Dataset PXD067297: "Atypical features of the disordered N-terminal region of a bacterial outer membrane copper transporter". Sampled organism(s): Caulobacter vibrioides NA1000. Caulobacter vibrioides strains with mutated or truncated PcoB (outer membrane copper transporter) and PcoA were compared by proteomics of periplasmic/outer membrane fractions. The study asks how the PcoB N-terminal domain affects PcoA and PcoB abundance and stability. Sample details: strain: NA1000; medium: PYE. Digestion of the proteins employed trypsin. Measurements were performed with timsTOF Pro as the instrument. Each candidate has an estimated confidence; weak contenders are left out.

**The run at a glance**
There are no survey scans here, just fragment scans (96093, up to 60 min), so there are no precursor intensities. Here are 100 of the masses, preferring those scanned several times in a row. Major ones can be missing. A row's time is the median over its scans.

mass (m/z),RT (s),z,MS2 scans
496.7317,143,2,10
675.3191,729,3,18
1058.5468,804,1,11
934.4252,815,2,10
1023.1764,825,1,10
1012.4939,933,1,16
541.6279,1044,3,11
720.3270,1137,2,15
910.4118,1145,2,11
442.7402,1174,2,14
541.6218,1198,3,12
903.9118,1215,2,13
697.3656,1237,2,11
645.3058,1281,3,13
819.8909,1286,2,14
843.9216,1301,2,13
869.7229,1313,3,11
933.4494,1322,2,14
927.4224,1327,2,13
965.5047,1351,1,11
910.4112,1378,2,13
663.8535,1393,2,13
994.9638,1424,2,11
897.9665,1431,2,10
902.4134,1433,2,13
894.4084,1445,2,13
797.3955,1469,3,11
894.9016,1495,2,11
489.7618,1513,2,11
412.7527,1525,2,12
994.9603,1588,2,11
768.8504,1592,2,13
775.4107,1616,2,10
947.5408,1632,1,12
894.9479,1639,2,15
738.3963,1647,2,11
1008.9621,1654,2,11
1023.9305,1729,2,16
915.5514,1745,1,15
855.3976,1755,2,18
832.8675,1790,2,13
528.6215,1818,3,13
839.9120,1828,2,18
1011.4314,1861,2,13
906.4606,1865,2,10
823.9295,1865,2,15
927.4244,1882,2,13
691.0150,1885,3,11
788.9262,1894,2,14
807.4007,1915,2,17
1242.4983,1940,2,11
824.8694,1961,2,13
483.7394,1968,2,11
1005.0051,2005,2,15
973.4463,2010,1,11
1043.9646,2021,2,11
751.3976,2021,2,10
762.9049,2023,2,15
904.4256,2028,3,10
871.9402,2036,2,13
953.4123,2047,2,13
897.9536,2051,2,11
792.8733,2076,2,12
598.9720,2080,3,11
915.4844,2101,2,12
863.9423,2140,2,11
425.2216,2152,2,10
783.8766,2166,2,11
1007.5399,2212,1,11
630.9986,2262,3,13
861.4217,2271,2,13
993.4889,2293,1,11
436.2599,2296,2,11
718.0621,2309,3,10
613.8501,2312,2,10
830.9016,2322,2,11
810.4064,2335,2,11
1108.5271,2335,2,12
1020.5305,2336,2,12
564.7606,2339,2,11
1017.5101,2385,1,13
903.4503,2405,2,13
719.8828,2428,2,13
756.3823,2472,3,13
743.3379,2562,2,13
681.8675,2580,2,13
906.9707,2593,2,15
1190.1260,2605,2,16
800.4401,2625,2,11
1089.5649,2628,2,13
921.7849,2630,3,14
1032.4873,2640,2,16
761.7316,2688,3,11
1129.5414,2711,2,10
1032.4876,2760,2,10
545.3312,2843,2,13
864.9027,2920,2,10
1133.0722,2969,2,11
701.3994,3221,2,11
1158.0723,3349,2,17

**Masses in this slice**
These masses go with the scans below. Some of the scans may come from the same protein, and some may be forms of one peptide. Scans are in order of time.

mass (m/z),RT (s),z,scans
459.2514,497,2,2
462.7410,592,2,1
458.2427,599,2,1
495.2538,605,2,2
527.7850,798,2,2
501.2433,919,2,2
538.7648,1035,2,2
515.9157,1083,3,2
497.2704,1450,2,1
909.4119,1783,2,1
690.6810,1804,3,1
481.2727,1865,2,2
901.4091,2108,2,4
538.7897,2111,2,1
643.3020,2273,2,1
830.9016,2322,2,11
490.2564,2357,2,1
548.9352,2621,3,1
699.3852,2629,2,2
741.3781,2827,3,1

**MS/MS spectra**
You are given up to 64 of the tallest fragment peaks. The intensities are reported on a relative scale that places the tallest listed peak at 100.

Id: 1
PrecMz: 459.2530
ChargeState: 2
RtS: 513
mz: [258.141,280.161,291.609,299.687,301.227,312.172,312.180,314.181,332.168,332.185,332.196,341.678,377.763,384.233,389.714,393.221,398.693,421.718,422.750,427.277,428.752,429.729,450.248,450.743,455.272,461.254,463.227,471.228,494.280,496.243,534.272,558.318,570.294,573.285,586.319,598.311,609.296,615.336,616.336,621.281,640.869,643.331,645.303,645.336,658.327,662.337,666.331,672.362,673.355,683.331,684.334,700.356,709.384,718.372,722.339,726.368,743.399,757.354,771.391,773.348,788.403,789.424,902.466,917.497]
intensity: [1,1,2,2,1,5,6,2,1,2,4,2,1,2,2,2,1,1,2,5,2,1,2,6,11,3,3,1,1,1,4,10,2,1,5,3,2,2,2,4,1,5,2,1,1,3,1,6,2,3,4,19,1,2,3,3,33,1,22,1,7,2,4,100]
Top hit: RVQAMGGAK (confidence 99%)
Protein: methylmalonate-semialdehyde dehydrogenase (CoA acylating) (CCNA_02357, A0A0H3CA89)
Fragment matches:
- 258.141: y3-NH3
- 314.181: y4-H2O
- 332.196: y4
- 341.678: b7-H2O++
- 384.233: b3
- 427.277: a4
- 450.248: precursor-H2O++
- 450.743: precursor-NH3++
- 455.272: b4
- 463.227: y5
- 534.272: y6
- 558.318: a5
- 586.319: b5
- 615.336: a6
- 643.331: b6
- 645.303: y7-NH3
- 662.337: y7
- 672.362: a7
- 683.331: b7-NH3
- 700.356: b7
- 743.399: a8
- 771.391: b8
- 917.497: precursor

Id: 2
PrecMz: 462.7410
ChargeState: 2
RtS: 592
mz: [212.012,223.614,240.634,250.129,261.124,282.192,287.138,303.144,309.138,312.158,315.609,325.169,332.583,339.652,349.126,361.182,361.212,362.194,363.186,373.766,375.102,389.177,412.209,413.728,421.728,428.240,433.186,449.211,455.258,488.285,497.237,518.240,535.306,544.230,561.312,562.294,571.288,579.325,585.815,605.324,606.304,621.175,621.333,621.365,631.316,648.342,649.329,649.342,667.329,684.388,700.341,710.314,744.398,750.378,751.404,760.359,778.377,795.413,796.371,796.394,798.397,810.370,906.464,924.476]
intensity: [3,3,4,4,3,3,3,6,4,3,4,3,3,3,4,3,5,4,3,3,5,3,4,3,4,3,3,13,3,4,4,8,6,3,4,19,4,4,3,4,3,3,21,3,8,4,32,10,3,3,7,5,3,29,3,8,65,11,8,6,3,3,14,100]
Top hit: YRELSEK (confidence 95%)
Protein: Phospho-2-dehydro-3-deoxyheptonate aldolase (CCNA_02385, A0A0H3CBY3)
Fragment matches:
- 303.144: b2-NH3
- 325.169: b5++
- 363.186: y3
- 449.211: b3
- 562.294: b4
- 605.324: y5
- 621.333: a5
- 631.316: b5-H2O
- 649.329: b5
- 744.398: y6-NH3
- 750.378: a6
- 760.359: b6-H2O
- 778.377: b6
- 924.476: precursor

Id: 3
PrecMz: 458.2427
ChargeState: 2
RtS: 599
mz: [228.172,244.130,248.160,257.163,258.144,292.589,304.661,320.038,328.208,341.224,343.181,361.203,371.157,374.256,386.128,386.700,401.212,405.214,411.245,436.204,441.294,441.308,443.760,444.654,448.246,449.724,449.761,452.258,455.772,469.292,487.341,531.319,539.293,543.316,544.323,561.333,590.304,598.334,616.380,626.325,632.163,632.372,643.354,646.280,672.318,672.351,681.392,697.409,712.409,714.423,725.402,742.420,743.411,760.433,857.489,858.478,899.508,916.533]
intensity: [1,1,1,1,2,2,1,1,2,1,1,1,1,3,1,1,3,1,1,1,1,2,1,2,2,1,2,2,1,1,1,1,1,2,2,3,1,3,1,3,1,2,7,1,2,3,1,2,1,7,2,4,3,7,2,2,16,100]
Top hit: DKELADPK (confidence 90%)
Protein: HipA-family phosphatidylinositol 3/4-kinase (CCNA_02858, A0A0H3CA56)
Fragment matches:
- 244.130: b2
- 449.724: precursor-NH3++
- 539.293: b5-H2O
- 543.316: y5
- 672.318: b6
- 672.351: y6
Apparently also in the isolation window: RQAISSVR (2+), giving b4 469.292, y5 561.333, y6 632.372, b6 643.354, b7 742.420, y7 760.433

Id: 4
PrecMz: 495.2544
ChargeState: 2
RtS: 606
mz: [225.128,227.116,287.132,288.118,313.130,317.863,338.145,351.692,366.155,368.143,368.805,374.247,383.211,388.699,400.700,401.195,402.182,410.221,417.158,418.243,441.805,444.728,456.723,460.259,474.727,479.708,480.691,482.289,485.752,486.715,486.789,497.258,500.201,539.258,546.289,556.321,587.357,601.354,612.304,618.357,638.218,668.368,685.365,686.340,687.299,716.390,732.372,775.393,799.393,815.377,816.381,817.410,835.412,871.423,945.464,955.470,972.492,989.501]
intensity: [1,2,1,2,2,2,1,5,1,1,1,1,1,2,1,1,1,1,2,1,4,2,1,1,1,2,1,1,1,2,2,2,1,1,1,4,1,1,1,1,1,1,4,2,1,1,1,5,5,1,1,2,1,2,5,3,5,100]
Top hit: TADELRER (confidence 99%)
Protein: methylmalonate-semialdehyde dehydrogenase (CoA acylating) (CCNA_02357, A0A0H3CA89)
Fragment matches:
- 287.132: y2-NH3
- 288.118: b3
- 351.692: y5++
- 400.700: y6-NH3++
- 417.158: b4
- 444.728: y7++
- 460.259: y3
- 556.321: y4-NH3
- 685.365: y5-NH3
- 686.340: b6
- 799.393: y6-H2O
- 815.377: b7
- 817.410: y6
- 871.423: y7-NH3

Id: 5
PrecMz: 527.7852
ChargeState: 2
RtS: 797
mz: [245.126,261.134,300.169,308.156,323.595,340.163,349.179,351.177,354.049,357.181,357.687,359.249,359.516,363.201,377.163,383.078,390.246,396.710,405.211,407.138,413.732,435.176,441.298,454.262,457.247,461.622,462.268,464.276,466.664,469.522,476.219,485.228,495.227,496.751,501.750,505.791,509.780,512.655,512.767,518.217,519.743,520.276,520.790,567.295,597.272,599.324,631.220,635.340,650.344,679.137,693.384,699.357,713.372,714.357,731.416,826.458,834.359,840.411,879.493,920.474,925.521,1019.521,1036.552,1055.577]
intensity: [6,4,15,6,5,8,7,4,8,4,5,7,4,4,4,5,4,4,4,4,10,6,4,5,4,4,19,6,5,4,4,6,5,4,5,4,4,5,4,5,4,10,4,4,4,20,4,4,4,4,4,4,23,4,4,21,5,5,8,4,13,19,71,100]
Top hit: EVLNHVTSR (confidence 99%)
Protein: MarR-family transcriptional regulator (CCNA_03479, A0A0H3CD65)
Fragment matches:
- 245.126: y2-NH3
- 300.169: y5++
- 351.177: internal NHV
- 363.201: y3
- 413.732: y7++
- 454.262: y8-H2O++
- 462.268: y4
- 599.324: y5
- 713.372: y6
- 826.458: y7
- 925.521: y8

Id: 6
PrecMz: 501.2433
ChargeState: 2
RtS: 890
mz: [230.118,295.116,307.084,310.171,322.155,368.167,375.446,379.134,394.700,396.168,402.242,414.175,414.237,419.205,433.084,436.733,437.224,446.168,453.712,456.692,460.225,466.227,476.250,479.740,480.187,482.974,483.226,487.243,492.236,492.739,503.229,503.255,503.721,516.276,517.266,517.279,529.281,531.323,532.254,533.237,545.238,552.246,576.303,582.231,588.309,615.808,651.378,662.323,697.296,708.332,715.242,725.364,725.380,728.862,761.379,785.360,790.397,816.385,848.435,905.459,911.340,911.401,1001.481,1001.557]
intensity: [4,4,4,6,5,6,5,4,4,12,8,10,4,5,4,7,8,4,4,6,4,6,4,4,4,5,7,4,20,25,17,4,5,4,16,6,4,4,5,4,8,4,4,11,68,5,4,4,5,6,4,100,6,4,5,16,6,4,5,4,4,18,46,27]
Top hit: EFHADNIR (confidence 99%)
Protein: Phospho-2-dehydro-3-deoxyheptonate aldolase (CCNA_02385, A0A0H3CBY3)
Fragment matches:
- 396.168: b3-H2O
- 402.242: y3
- 414.175: b3
- 492.236: precursor-H2O++
- 492.739: precursor-NH3++
- 517.279: y4
- 582.231: b5-H2O
- 588.309: y5
- 708.332: y6-NH3
- 725.364: y6
- 1001.481: precursor

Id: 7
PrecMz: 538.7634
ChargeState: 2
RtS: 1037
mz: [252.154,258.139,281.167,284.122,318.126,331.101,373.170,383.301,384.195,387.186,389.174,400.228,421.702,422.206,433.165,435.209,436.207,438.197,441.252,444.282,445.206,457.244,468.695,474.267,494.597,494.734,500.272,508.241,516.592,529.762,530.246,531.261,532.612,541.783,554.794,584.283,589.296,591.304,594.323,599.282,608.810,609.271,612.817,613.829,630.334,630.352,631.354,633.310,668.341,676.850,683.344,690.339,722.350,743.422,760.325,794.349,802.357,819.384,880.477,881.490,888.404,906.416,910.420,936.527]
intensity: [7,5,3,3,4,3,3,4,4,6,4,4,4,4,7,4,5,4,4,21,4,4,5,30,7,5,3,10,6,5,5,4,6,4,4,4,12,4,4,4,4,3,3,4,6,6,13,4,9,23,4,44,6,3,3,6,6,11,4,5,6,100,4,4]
Top hit: AVSETDLADR (confidence 99%)
Protein: Phospho-2-dehydro-3-deoxyheptonate aldolase (CCNA_02385, A0A0H3CBY3)
Fragment matches:
- 387.186: b4
- 457.244: y4-NH3
- 474.267: y4
- 494.734: y9-NH3++
- 529.762: precursor-H2O++
- 530.246: precursor-NH3++
- 589.296: y5
- 690.339: y6
- 802.357: y7-NH3
- 819.384: y7
- 888.404: y8-H2O
- 906.416: y8

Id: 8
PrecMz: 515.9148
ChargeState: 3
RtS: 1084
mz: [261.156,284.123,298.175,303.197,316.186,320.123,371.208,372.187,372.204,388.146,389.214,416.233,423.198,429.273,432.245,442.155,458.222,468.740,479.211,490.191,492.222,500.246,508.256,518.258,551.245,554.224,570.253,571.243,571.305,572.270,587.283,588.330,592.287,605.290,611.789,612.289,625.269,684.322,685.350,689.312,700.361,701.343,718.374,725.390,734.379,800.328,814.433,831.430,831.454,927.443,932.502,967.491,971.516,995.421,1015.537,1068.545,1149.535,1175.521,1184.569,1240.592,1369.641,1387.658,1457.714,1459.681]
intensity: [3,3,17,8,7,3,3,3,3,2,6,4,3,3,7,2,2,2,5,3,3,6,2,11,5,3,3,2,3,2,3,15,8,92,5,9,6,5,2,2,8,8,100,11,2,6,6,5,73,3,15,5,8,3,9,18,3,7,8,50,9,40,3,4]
Top hit: SAFGDTNQHGVEGVK (confidence 99%)
Protein: methylmalonate-semialdehyde dehydrogenase (CoA acylating) (CCNA_02357, A0A0H3CA89)
Fragment matches:
- 303.197: y3
- 320.123: internal FGD
- 388.146: internal GDTN
- 423.198: internal HGVE
- 432.245: y4
- 571.305: y6-NH3
- 588.330: y6
- 592.287: y11++
- 611.789: y12-H2O++
- 612.289: y12-NH3++
- 725.390: y7
- 967.491: y9
- 1068.545: y10
- 1240.592: y12
- 1369.641: y13-H2O
- 1387.658: y13

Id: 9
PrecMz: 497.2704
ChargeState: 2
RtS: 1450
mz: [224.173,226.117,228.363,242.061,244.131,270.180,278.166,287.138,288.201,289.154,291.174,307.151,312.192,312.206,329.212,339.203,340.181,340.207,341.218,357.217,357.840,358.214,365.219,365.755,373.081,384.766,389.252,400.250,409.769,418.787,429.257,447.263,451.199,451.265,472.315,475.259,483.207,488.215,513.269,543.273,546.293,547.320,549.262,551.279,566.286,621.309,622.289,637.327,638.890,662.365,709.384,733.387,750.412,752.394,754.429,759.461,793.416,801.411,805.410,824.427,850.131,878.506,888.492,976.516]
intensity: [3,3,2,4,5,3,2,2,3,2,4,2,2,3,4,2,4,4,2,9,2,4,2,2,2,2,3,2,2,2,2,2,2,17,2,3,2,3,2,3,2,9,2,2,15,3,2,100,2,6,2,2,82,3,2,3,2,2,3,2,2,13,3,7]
Top hit: DKIADYIR (confidence 99%)
Protein: methylmalonate-semialdehyde dehydrogenase (CoA acylating) (CCNA_02357, A0A0H3CA89)
Fragment matches:
- 226.117: b2-H2O
- 244.131: b2
- 288.201: y2
- 329.212: a3
- 339.203: b3-H2O
- 340.181: b3-NH3
- 357.217: b3
- 451.265: y3
- 543.273: b5
- 549.262: y4-NH3
- 566.286: y4
- 637.327: y5
- 733.387: y6-NH3
- 750.412: y6
- 801.411: b7-H2O
- 878.506: y7

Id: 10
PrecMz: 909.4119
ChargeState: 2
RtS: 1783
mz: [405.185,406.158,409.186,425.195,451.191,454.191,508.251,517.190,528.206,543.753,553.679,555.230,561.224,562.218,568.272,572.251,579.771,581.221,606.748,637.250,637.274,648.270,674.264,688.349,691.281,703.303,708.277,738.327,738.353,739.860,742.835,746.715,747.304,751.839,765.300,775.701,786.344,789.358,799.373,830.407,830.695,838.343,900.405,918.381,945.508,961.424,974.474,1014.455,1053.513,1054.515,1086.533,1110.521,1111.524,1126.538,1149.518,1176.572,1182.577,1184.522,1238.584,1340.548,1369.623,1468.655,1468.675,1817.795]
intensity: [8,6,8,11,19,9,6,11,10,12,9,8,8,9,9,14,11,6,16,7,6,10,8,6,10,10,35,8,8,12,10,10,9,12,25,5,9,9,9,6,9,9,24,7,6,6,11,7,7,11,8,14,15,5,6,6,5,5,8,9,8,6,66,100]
Top hit: GEYTEGAGPGIDVYSM(+15.99)R (confidence 90%)
Protein: methylmalonate-semialdehyde dehydrogenase (CoA acylating) (CCNA_02357, A0A0H3CA89)
Fragment matches:
- 409.186: y3
- 508.251: y4-CH4SO
- 555.230: y4-NH3
- 562.218: b5-H2O
- 572.251: y4
- 637.250: b6
- 708.277: b7
- 747.304: b8-H2O
- 765.300: b8
- 786.344: y6
- 900.405: precursor-H2O++
- 1014.455: b11-H2O
- 1053.513: y9
- 1110.521: y10
- 1111.524: y10 iso1
- 1238.584: y12
- 1468.675: y14
- 1817.795: precursor

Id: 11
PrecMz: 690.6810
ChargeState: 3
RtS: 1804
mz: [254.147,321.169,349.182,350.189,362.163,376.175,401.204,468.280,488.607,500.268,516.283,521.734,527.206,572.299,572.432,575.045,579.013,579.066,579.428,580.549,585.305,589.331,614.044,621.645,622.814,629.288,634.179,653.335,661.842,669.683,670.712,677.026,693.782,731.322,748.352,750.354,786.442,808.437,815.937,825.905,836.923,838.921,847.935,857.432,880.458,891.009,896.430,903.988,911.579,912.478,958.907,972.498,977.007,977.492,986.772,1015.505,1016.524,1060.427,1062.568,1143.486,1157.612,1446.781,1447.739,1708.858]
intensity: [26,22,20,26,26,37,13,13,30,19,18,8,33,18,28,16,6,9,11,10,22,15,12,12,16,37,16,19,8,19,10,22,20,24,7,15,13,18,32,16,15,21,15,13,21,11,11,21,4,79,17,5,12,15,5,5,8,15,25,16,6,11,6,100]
Top hit: no confident match

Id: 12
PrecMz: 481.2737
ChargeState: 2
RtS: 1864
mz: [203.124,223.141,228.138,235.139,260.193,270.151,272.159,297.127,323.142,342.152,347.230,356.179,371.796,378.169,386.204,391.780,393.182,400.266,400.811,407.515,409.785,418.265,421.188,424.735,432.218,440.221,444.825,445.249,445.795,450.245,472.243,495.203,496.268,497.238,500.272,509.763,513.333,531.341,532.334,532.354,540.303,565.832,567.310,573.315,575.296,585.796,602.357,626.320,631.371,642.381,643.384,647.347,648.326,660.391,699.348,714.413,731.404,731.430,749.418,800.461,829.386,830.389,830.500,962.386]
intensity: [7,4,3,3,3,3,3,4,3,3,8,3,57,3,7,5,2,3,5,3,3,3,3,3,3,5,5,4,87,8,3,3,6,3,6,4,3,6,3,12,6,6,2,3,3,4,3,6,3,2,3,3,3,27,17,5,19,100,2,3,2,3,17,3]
Top hit: MVAEIASLK (confidence 99%)
Protein: methylmalonate-semialdehyde dehydrogenase (CoA acylating) (CCNA_02357, A0A0H3CA89)
Fragment matches:
- 203.124: a2
- 260.193: y2
- 272.159: internal IAS
- 347.230: y3
- 418.265: y4
- 513.333: y5-H2O
- 531.341: y5
- 642.381: y6-H2O
- 660.391: y6
- 714.413: y7-NH3
- 731.430: y7
- 830.500: y8

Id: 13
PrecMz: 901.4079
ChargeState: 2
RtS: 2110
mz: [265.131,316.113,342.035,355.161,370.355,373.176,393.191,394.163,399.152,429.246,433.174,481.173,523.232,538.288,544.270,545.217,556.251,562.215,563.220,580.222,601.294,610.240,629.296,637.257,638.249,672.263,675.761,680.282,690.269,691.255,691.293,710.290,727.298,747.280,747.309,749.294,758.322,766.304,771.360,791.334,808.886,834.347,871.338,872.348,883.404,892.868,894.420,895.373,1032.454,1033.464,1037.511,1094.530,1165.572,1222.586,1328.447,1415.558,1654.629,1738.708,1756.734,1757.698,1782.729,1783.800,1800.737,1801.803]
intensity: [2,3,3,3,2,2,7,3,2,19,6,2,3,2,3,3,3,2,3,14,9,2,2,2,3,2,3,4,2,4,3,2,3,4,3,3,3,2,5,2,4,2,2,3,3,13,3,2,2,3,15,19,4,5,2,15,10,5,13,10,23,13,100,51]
Against scan 10, the neutral mass is about 16.01 Da lighter. The peaks in common include that scan's b6. Shifted by that mass: scan 10's y4 to 556.251, y9 to 1037.511, y10 to 1094.530, y12 to 1222.586.
Top hit: GEYTEGAGPGIDVYSMR (confidence 90%)
Protein: methylmalonate-semialdehyde dehydrogenase (CoA acylating) (CCNA_02357, A0A0H3CA89)
Fragment matches:
- 393.191: y3
- 433.174: b4-H2O
- 556.251: y4
- 562.215: b5-H2O
- 580.222: b5
- 637.257: b6
- 690.269: b7-H2O
- 747.280: b8-H2O
- 1032.454: b11
- 1033.464: b11 iso1
- 1037.511: y9
- 1094.530: y10
- 1165.572: y11
- 1222.586: y12
- 1801.803: precursor

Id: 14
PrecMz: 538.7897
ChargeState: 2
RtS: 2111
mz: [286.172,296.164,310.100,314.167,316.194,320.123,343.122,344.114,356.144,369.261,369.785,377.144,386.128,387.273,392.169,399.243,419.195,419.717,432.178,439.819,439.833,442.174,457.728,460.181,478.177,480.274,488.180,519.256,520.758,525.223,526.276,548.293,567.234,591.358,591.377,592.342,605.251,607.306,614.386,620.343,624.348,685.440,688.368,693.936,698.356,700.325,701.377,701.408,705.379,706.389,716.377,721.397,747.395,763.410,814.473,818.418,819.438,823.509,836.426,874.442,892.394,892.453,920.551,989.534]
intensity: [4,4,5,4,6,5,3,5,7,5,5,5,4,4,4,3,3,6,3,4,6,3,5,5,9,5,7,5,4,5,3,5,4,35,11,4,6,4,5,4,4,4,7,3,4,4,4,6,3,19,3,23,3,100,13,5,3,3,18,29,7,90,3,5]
Top hit: ALEGDGFVLR (confidence 99%)
Protein: MarR-family transcriptional regulator (CCNA_03479, A0A0H3CD65)
Fragment matches:
- 286.172: a3
- 296.164: b3-H2O
- 314.167: b3
- 320.123: internal DGF
- 369.261: y3-H2O
- 377.144: internal GDGF
- 387.273: y3
- 419.195: internal DGFV
- 525.223: b6-H2O
- 591.358: y5
- 688.368: y6-H2O
- 706.389: y6
- 763.410: y7
- 874.442: y8-H2O
- 892.453: y8

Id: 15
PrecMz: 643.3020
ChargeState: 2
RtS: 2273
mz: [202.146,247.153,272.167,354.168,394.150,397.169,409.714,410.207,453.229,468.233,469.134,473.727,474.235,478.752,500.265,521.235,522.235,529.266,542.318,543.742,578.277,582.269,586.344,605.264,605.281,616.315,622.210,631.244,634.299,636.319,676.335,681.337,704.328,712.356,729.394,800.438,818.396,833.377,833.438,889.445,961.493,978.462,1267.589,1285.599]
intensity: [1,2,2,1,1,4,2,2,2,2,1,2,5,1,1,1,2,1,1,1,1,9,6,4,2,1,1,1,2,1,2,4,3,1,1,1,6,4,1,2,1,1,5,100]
Top hit: (-17.03)-QLDGAHVEFMR (confidence 99%)
Protein: Phospho-2-dehydro-3-deoxyheptonate aldolase (CCNA_02385, A0A0H3CBY3)
Fragment matches:
- 397.169: b4
- 453.229: y3
- 473.727: y8++
- 522.235: y9-H2O++
- 582.269: y4
- 605.264: b6
- 634.299: precursor-H2O++
- 676.335: a7
- 681.337: y5
- 704.328: b7
- 818.396: y6
- 833.377: b8
- 889.445: y7
- 1285.599: precursor

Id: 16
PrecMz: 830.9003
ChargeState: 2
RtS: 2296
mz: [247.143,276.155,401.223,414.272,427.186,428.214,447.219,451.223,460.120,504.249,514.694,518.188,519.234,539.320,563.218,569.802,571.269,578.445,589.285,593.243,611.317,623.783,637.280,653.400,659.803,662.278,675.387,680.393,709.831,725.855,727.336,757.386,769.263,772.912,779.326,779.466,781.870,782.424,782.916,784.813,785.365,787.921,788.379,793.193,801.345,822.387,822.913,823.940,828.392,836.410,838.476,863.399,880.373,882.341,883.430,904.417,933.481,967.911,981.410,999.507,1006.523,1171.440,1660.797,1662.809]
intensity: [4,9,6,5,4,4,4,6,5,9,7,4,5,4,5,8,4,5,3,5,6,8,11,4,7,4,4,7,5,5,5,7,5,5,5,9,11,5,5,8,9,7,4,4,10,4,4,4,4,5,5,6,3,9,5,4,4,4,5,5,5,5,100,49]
Top hit: DM(+15.99)NTLAEILSSEHGK (confidence 60%)
Protein: methylmalonate-semialdehyde dehydrogenase (CoA acylating) (CCNA_02357, A0A0H3CA89), if the peptide is right
Fragment matches:
- 662.278: b6
- 757.386: y7
- 822.387: precursor-NH3++
- 904.417: b8
- 999.507: y9

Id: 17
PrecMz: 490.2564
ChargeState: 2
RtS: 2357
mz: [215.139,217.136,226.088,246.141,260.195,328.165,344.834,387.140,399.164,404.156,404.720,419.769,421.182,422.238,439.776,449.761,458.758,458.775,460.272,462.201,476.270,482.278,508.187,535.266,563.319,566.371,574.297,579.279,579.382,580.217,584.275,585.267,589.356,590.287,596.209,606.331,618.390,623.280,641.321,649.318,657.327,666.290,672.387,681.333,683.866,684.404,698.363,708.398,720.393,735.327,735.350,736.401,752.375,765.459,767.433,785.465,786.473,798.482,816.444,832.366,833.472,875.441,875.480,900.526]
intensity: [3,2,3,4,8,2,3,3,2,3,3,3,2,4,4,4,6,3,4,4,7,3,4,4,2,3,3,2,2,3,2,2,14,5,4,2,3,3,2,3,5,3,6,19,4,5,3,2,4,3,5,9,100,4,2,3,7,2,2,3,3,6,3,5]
Top hit: NIAFLMDR (confidence 85%)
Protein: HipA-family phosphatidylinositol 3/4-kinase (CCNA_02858, A0A0H3CA56)
Fragment matches:
- 404.156: y3-NH3
- 421.182: y3
- 681.333: y5
- 735.350: y6-NH3
- 752.375: y6

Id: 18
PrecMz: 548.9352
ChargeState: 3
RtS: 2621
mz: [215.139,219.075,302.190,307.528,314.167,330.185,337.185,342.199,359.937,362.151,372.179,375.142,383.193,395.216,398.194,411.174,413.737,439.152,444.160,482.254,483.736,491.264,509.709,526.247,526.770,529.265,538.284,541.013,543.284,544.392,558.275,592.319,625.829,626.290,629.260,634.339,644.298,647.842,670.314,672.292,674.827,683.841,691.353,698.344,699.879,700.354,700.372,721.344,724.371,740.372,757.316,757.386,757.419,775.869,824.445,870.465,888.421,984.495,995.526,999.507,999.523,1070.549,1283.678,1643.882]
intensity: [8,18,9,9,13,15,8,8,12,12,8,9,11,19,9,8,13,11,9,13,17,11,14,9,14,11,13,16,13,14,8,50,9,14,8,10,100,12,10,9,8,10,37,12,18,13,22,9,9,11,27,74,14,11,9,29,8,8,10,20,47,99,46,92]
Top hit: DMNTLAEILSSEHGK (confidence 99%)
Protein: methylmalonate-semialdehyde dehydrogenase (CoA acylating) (CCNA_02357, A0A0H3CA89)
Fragment matches:
- 215.139: internal TL
- 219.075: a2
- 444.160: b4-H2O
- 526.770: y10-H2O++
- 592.319: y11++
- 626.290: y6-H2O
- 629.260: b6-NH3
- 634.339: y12-NH3++
- 644.298: y6
- 691.353: y13-NH3++
- 721.344: b13++
- 757.316: b7-H2O
- 757.386: y7
- 870.465: y8
- 888.421: b8
- 999.507: y9
- 1070.549: y10

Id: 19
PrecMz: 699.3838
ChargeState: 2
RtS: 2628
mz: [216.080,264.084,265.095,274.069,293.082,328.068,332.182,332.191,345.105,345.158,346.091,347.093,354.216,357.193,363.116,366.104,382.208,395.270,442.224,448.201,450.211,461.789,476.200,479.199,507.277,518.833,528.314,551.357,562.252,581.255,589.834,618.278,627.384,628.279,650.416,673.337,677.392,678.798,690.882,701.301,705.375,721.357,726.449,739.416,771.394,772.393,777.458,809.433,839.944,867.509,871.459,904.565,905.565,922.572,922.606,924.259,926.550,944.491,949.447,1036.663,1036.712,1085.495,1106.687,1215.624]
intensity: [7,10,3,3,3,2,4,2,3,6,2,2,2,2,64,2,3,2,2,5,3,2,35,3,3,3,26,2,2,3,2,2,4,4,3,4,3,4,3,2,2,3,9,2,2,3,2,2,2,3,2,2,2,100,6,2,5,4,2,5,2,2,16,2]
Top hit: C(+57.02)MALPVVVPVGQK (confidence 99%)
Protein: methylmalonate-semialdehyde dehydrogenase (CoA acylating) (CCNA_02357, A0A0H3CA89)
Fragment matches:
- 264.084: a2
- 274.069: b2-H2O
- 332.191: y3
- 345.105: b3-H2O
- 363.116: b3
- 382.208: internal PVGQ
- 461.789: y9++
- 476.200: b4
- 528.314: y5
- 627.384: y6
- 726.449: y7
- 771.394: b7
- 922.572: y9
- 1106.687: y11

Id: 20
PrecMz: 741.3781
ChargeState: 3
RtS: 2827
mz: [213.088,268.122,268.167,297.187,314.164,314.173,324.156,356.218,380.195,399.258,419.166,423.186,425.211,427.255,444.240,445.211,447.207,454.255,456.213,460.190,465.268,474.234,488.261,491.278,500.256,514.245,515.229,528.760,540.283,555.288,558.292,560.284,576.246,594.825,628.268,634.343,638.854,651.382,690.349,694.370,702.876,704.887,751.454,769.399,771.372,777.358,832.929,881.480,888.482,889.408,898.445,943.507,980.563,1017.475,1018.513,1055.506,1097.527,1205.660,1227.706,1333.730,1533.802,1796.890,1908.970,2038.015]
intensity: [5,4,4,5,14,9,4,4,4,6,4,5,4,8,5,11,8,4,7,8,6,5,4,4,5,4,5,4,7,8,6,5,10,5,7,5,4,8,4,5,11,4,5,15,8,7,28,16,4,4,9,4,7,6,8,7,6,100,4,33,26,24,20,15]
Top hit: LAELMMEAGAPAGVLNVVHGDK (confidence 99%)
Protein: methylmalonate-semialdehyde dehydrogenase (CoA acylating) (CCNA_02357, A0A0H3CA89)
Fragment matches:
- 314.173: b3
- 399.258: a4
- 427.255: b4
- 445.211: internal AELM
- 456.213: y4
- 540.283: b5-H2O
- 555.288: y5
- 558.292: b5
- 594.825: y12-NH3++
- 638.854: y13++
- 694.370: y15-NH3++
- 702.876: y15++
- 832.929: y17++
- 881.480: y8
- 889.408: b8
- 898.445: y18++
- 980.563: y9
- 1017.475: b10
- 1205.660: y12
- 1333.730: y14
- 1533.802: y16
- 1908.970: y19
- 2038.015: y20

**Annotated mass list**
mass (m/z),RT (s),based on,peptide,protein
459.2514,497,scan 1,RVQAMGGAK,methylmalonate-semialdehyde dehydrogenase (CoA acylating) (A0A0H3CA89)
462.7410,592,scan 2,YRELSEK,Phospho-2-dehydro-3-deoxyheptonate aldolase (A0A0H3CBY3)
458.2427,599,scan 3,DKELADPK,HipA-family phosphatidylinositol 3/4-kinase (A0A0H3CA56)
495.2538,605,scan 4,TADELRER,methylmalonate-semialdehyde dehydrogenase (CoA acylating) (A0A0H3CA89)
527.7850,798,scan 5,EVLNHVTSR,MarR-family transcriptional regulator (A0A0H3CD65)
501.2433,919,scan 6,EFHADNIR,Phospho-2-dehydro-3-deoxyheptonate aldolase (A0A0H3CBY3)
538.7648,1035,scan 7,AVSETDLADR,Phospho-2-dehydro-3-deoxyheptonate aldolase (A0A0H3CBY3)
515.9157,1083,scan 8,SAFGDTNQHGVEGVK,methylmalonate-semialdehyde dehydrogenase (CoA acylating) (A0A0H3CA89)
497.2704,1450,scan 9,DKIADYIR,methylmalonate-semialdehyde dehydrogenase (CoA acylating) (A0A0H3CA89)
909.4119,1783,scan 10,GEYTEGAGPGIDVYSM(+15.99)R,methylmalonate-semialdehyde dehydrogenase (CoA acylating) (A0A0H3CA89)
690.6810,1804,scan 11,unknown,-
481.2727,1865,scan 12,MVAEIASLK,methylmalonate-semialdehyde dehydrogenase (CoA acylating) (A0A0H3CA89)
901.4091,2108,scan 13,GEYTEGAGPGIDVYSMR,methylmalonate-semialdehyde dehydrogenase (CoA acylating) (A0A0H3CA89)
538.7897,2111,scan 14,ALEGDGFVLR,MarR-family transcriptional regulator (A0A0H3CD65)
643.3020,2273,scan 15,(-17.03)-QLDGAHVEFMR,Phospho-2-dehydro-3-deoxyheptonate aldolase (A0A0H3CBY3)
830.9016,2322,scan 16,DM(+15.99)NTLAEILSSEHGK (uncertain),"methylmalonate-semialdehyde dehydrogenase (CoA acylating) (A0A0H3CA89), if the peptide is right"
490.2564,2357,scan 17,NIAFLMDR,HipA-family phosphatidylinositol 3/4-kinase (A0A0H3CA56)
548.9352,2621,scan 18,DMNTLAEILSSEHGK,methylmalonate-semialdehyde dehydrogenase (CoA acylating) (A0A0H3CA89)
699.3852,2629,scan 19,C(+57.02)MALPVVVPVGQK,methylmalonate-semialdehyde dehydrogenase (CoA acylating) (A0A0H3CA89)
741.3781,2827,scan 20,LAELMMEAGAPAGVLNVVHGDK,methylmalonate-semialdehyde dehydrogenase (CoA acylating) (A0A0H3CA89)

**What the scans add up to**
- Scans 1, 4, 8, 9, 10, 12, 13, 18, 19 and 20: 9 peptides of methylmalonate-semialdehyde dehydrogenase (CoA acylating) (CCNA_02357, A0A0H3CA89). These scans cover residues 79-93, 121-137, 185-206, 243-251, 281-310, 331-338 and 456-470 of its 498 residues. Scan 16 may belong here too.
- Scans 2, 6, 7 and 15: 4 peptides of Phospho-2-dehydro-3-deoxyheptonate aldolase (CCNA_02385, A0A0H3CBY3). These scans cover residues 76-83, 200-206, 273-283 and 412-421 of its 459 residues.
- Scans 3 and 17: 2 peptides of HipA-family phosphatidylinositol 3/4-kinase (CCNA_02858, A0A0H3CA56). These scans cover residues 216-223 and 331-338 of its 435 residues.
- Scans 5 and 14: 2 peptides of MarR-family transcriptional regulator (CCNA_03479, A0A0H3CD65). These scans cover residues 37-45 and 82-91 of its 148 residues.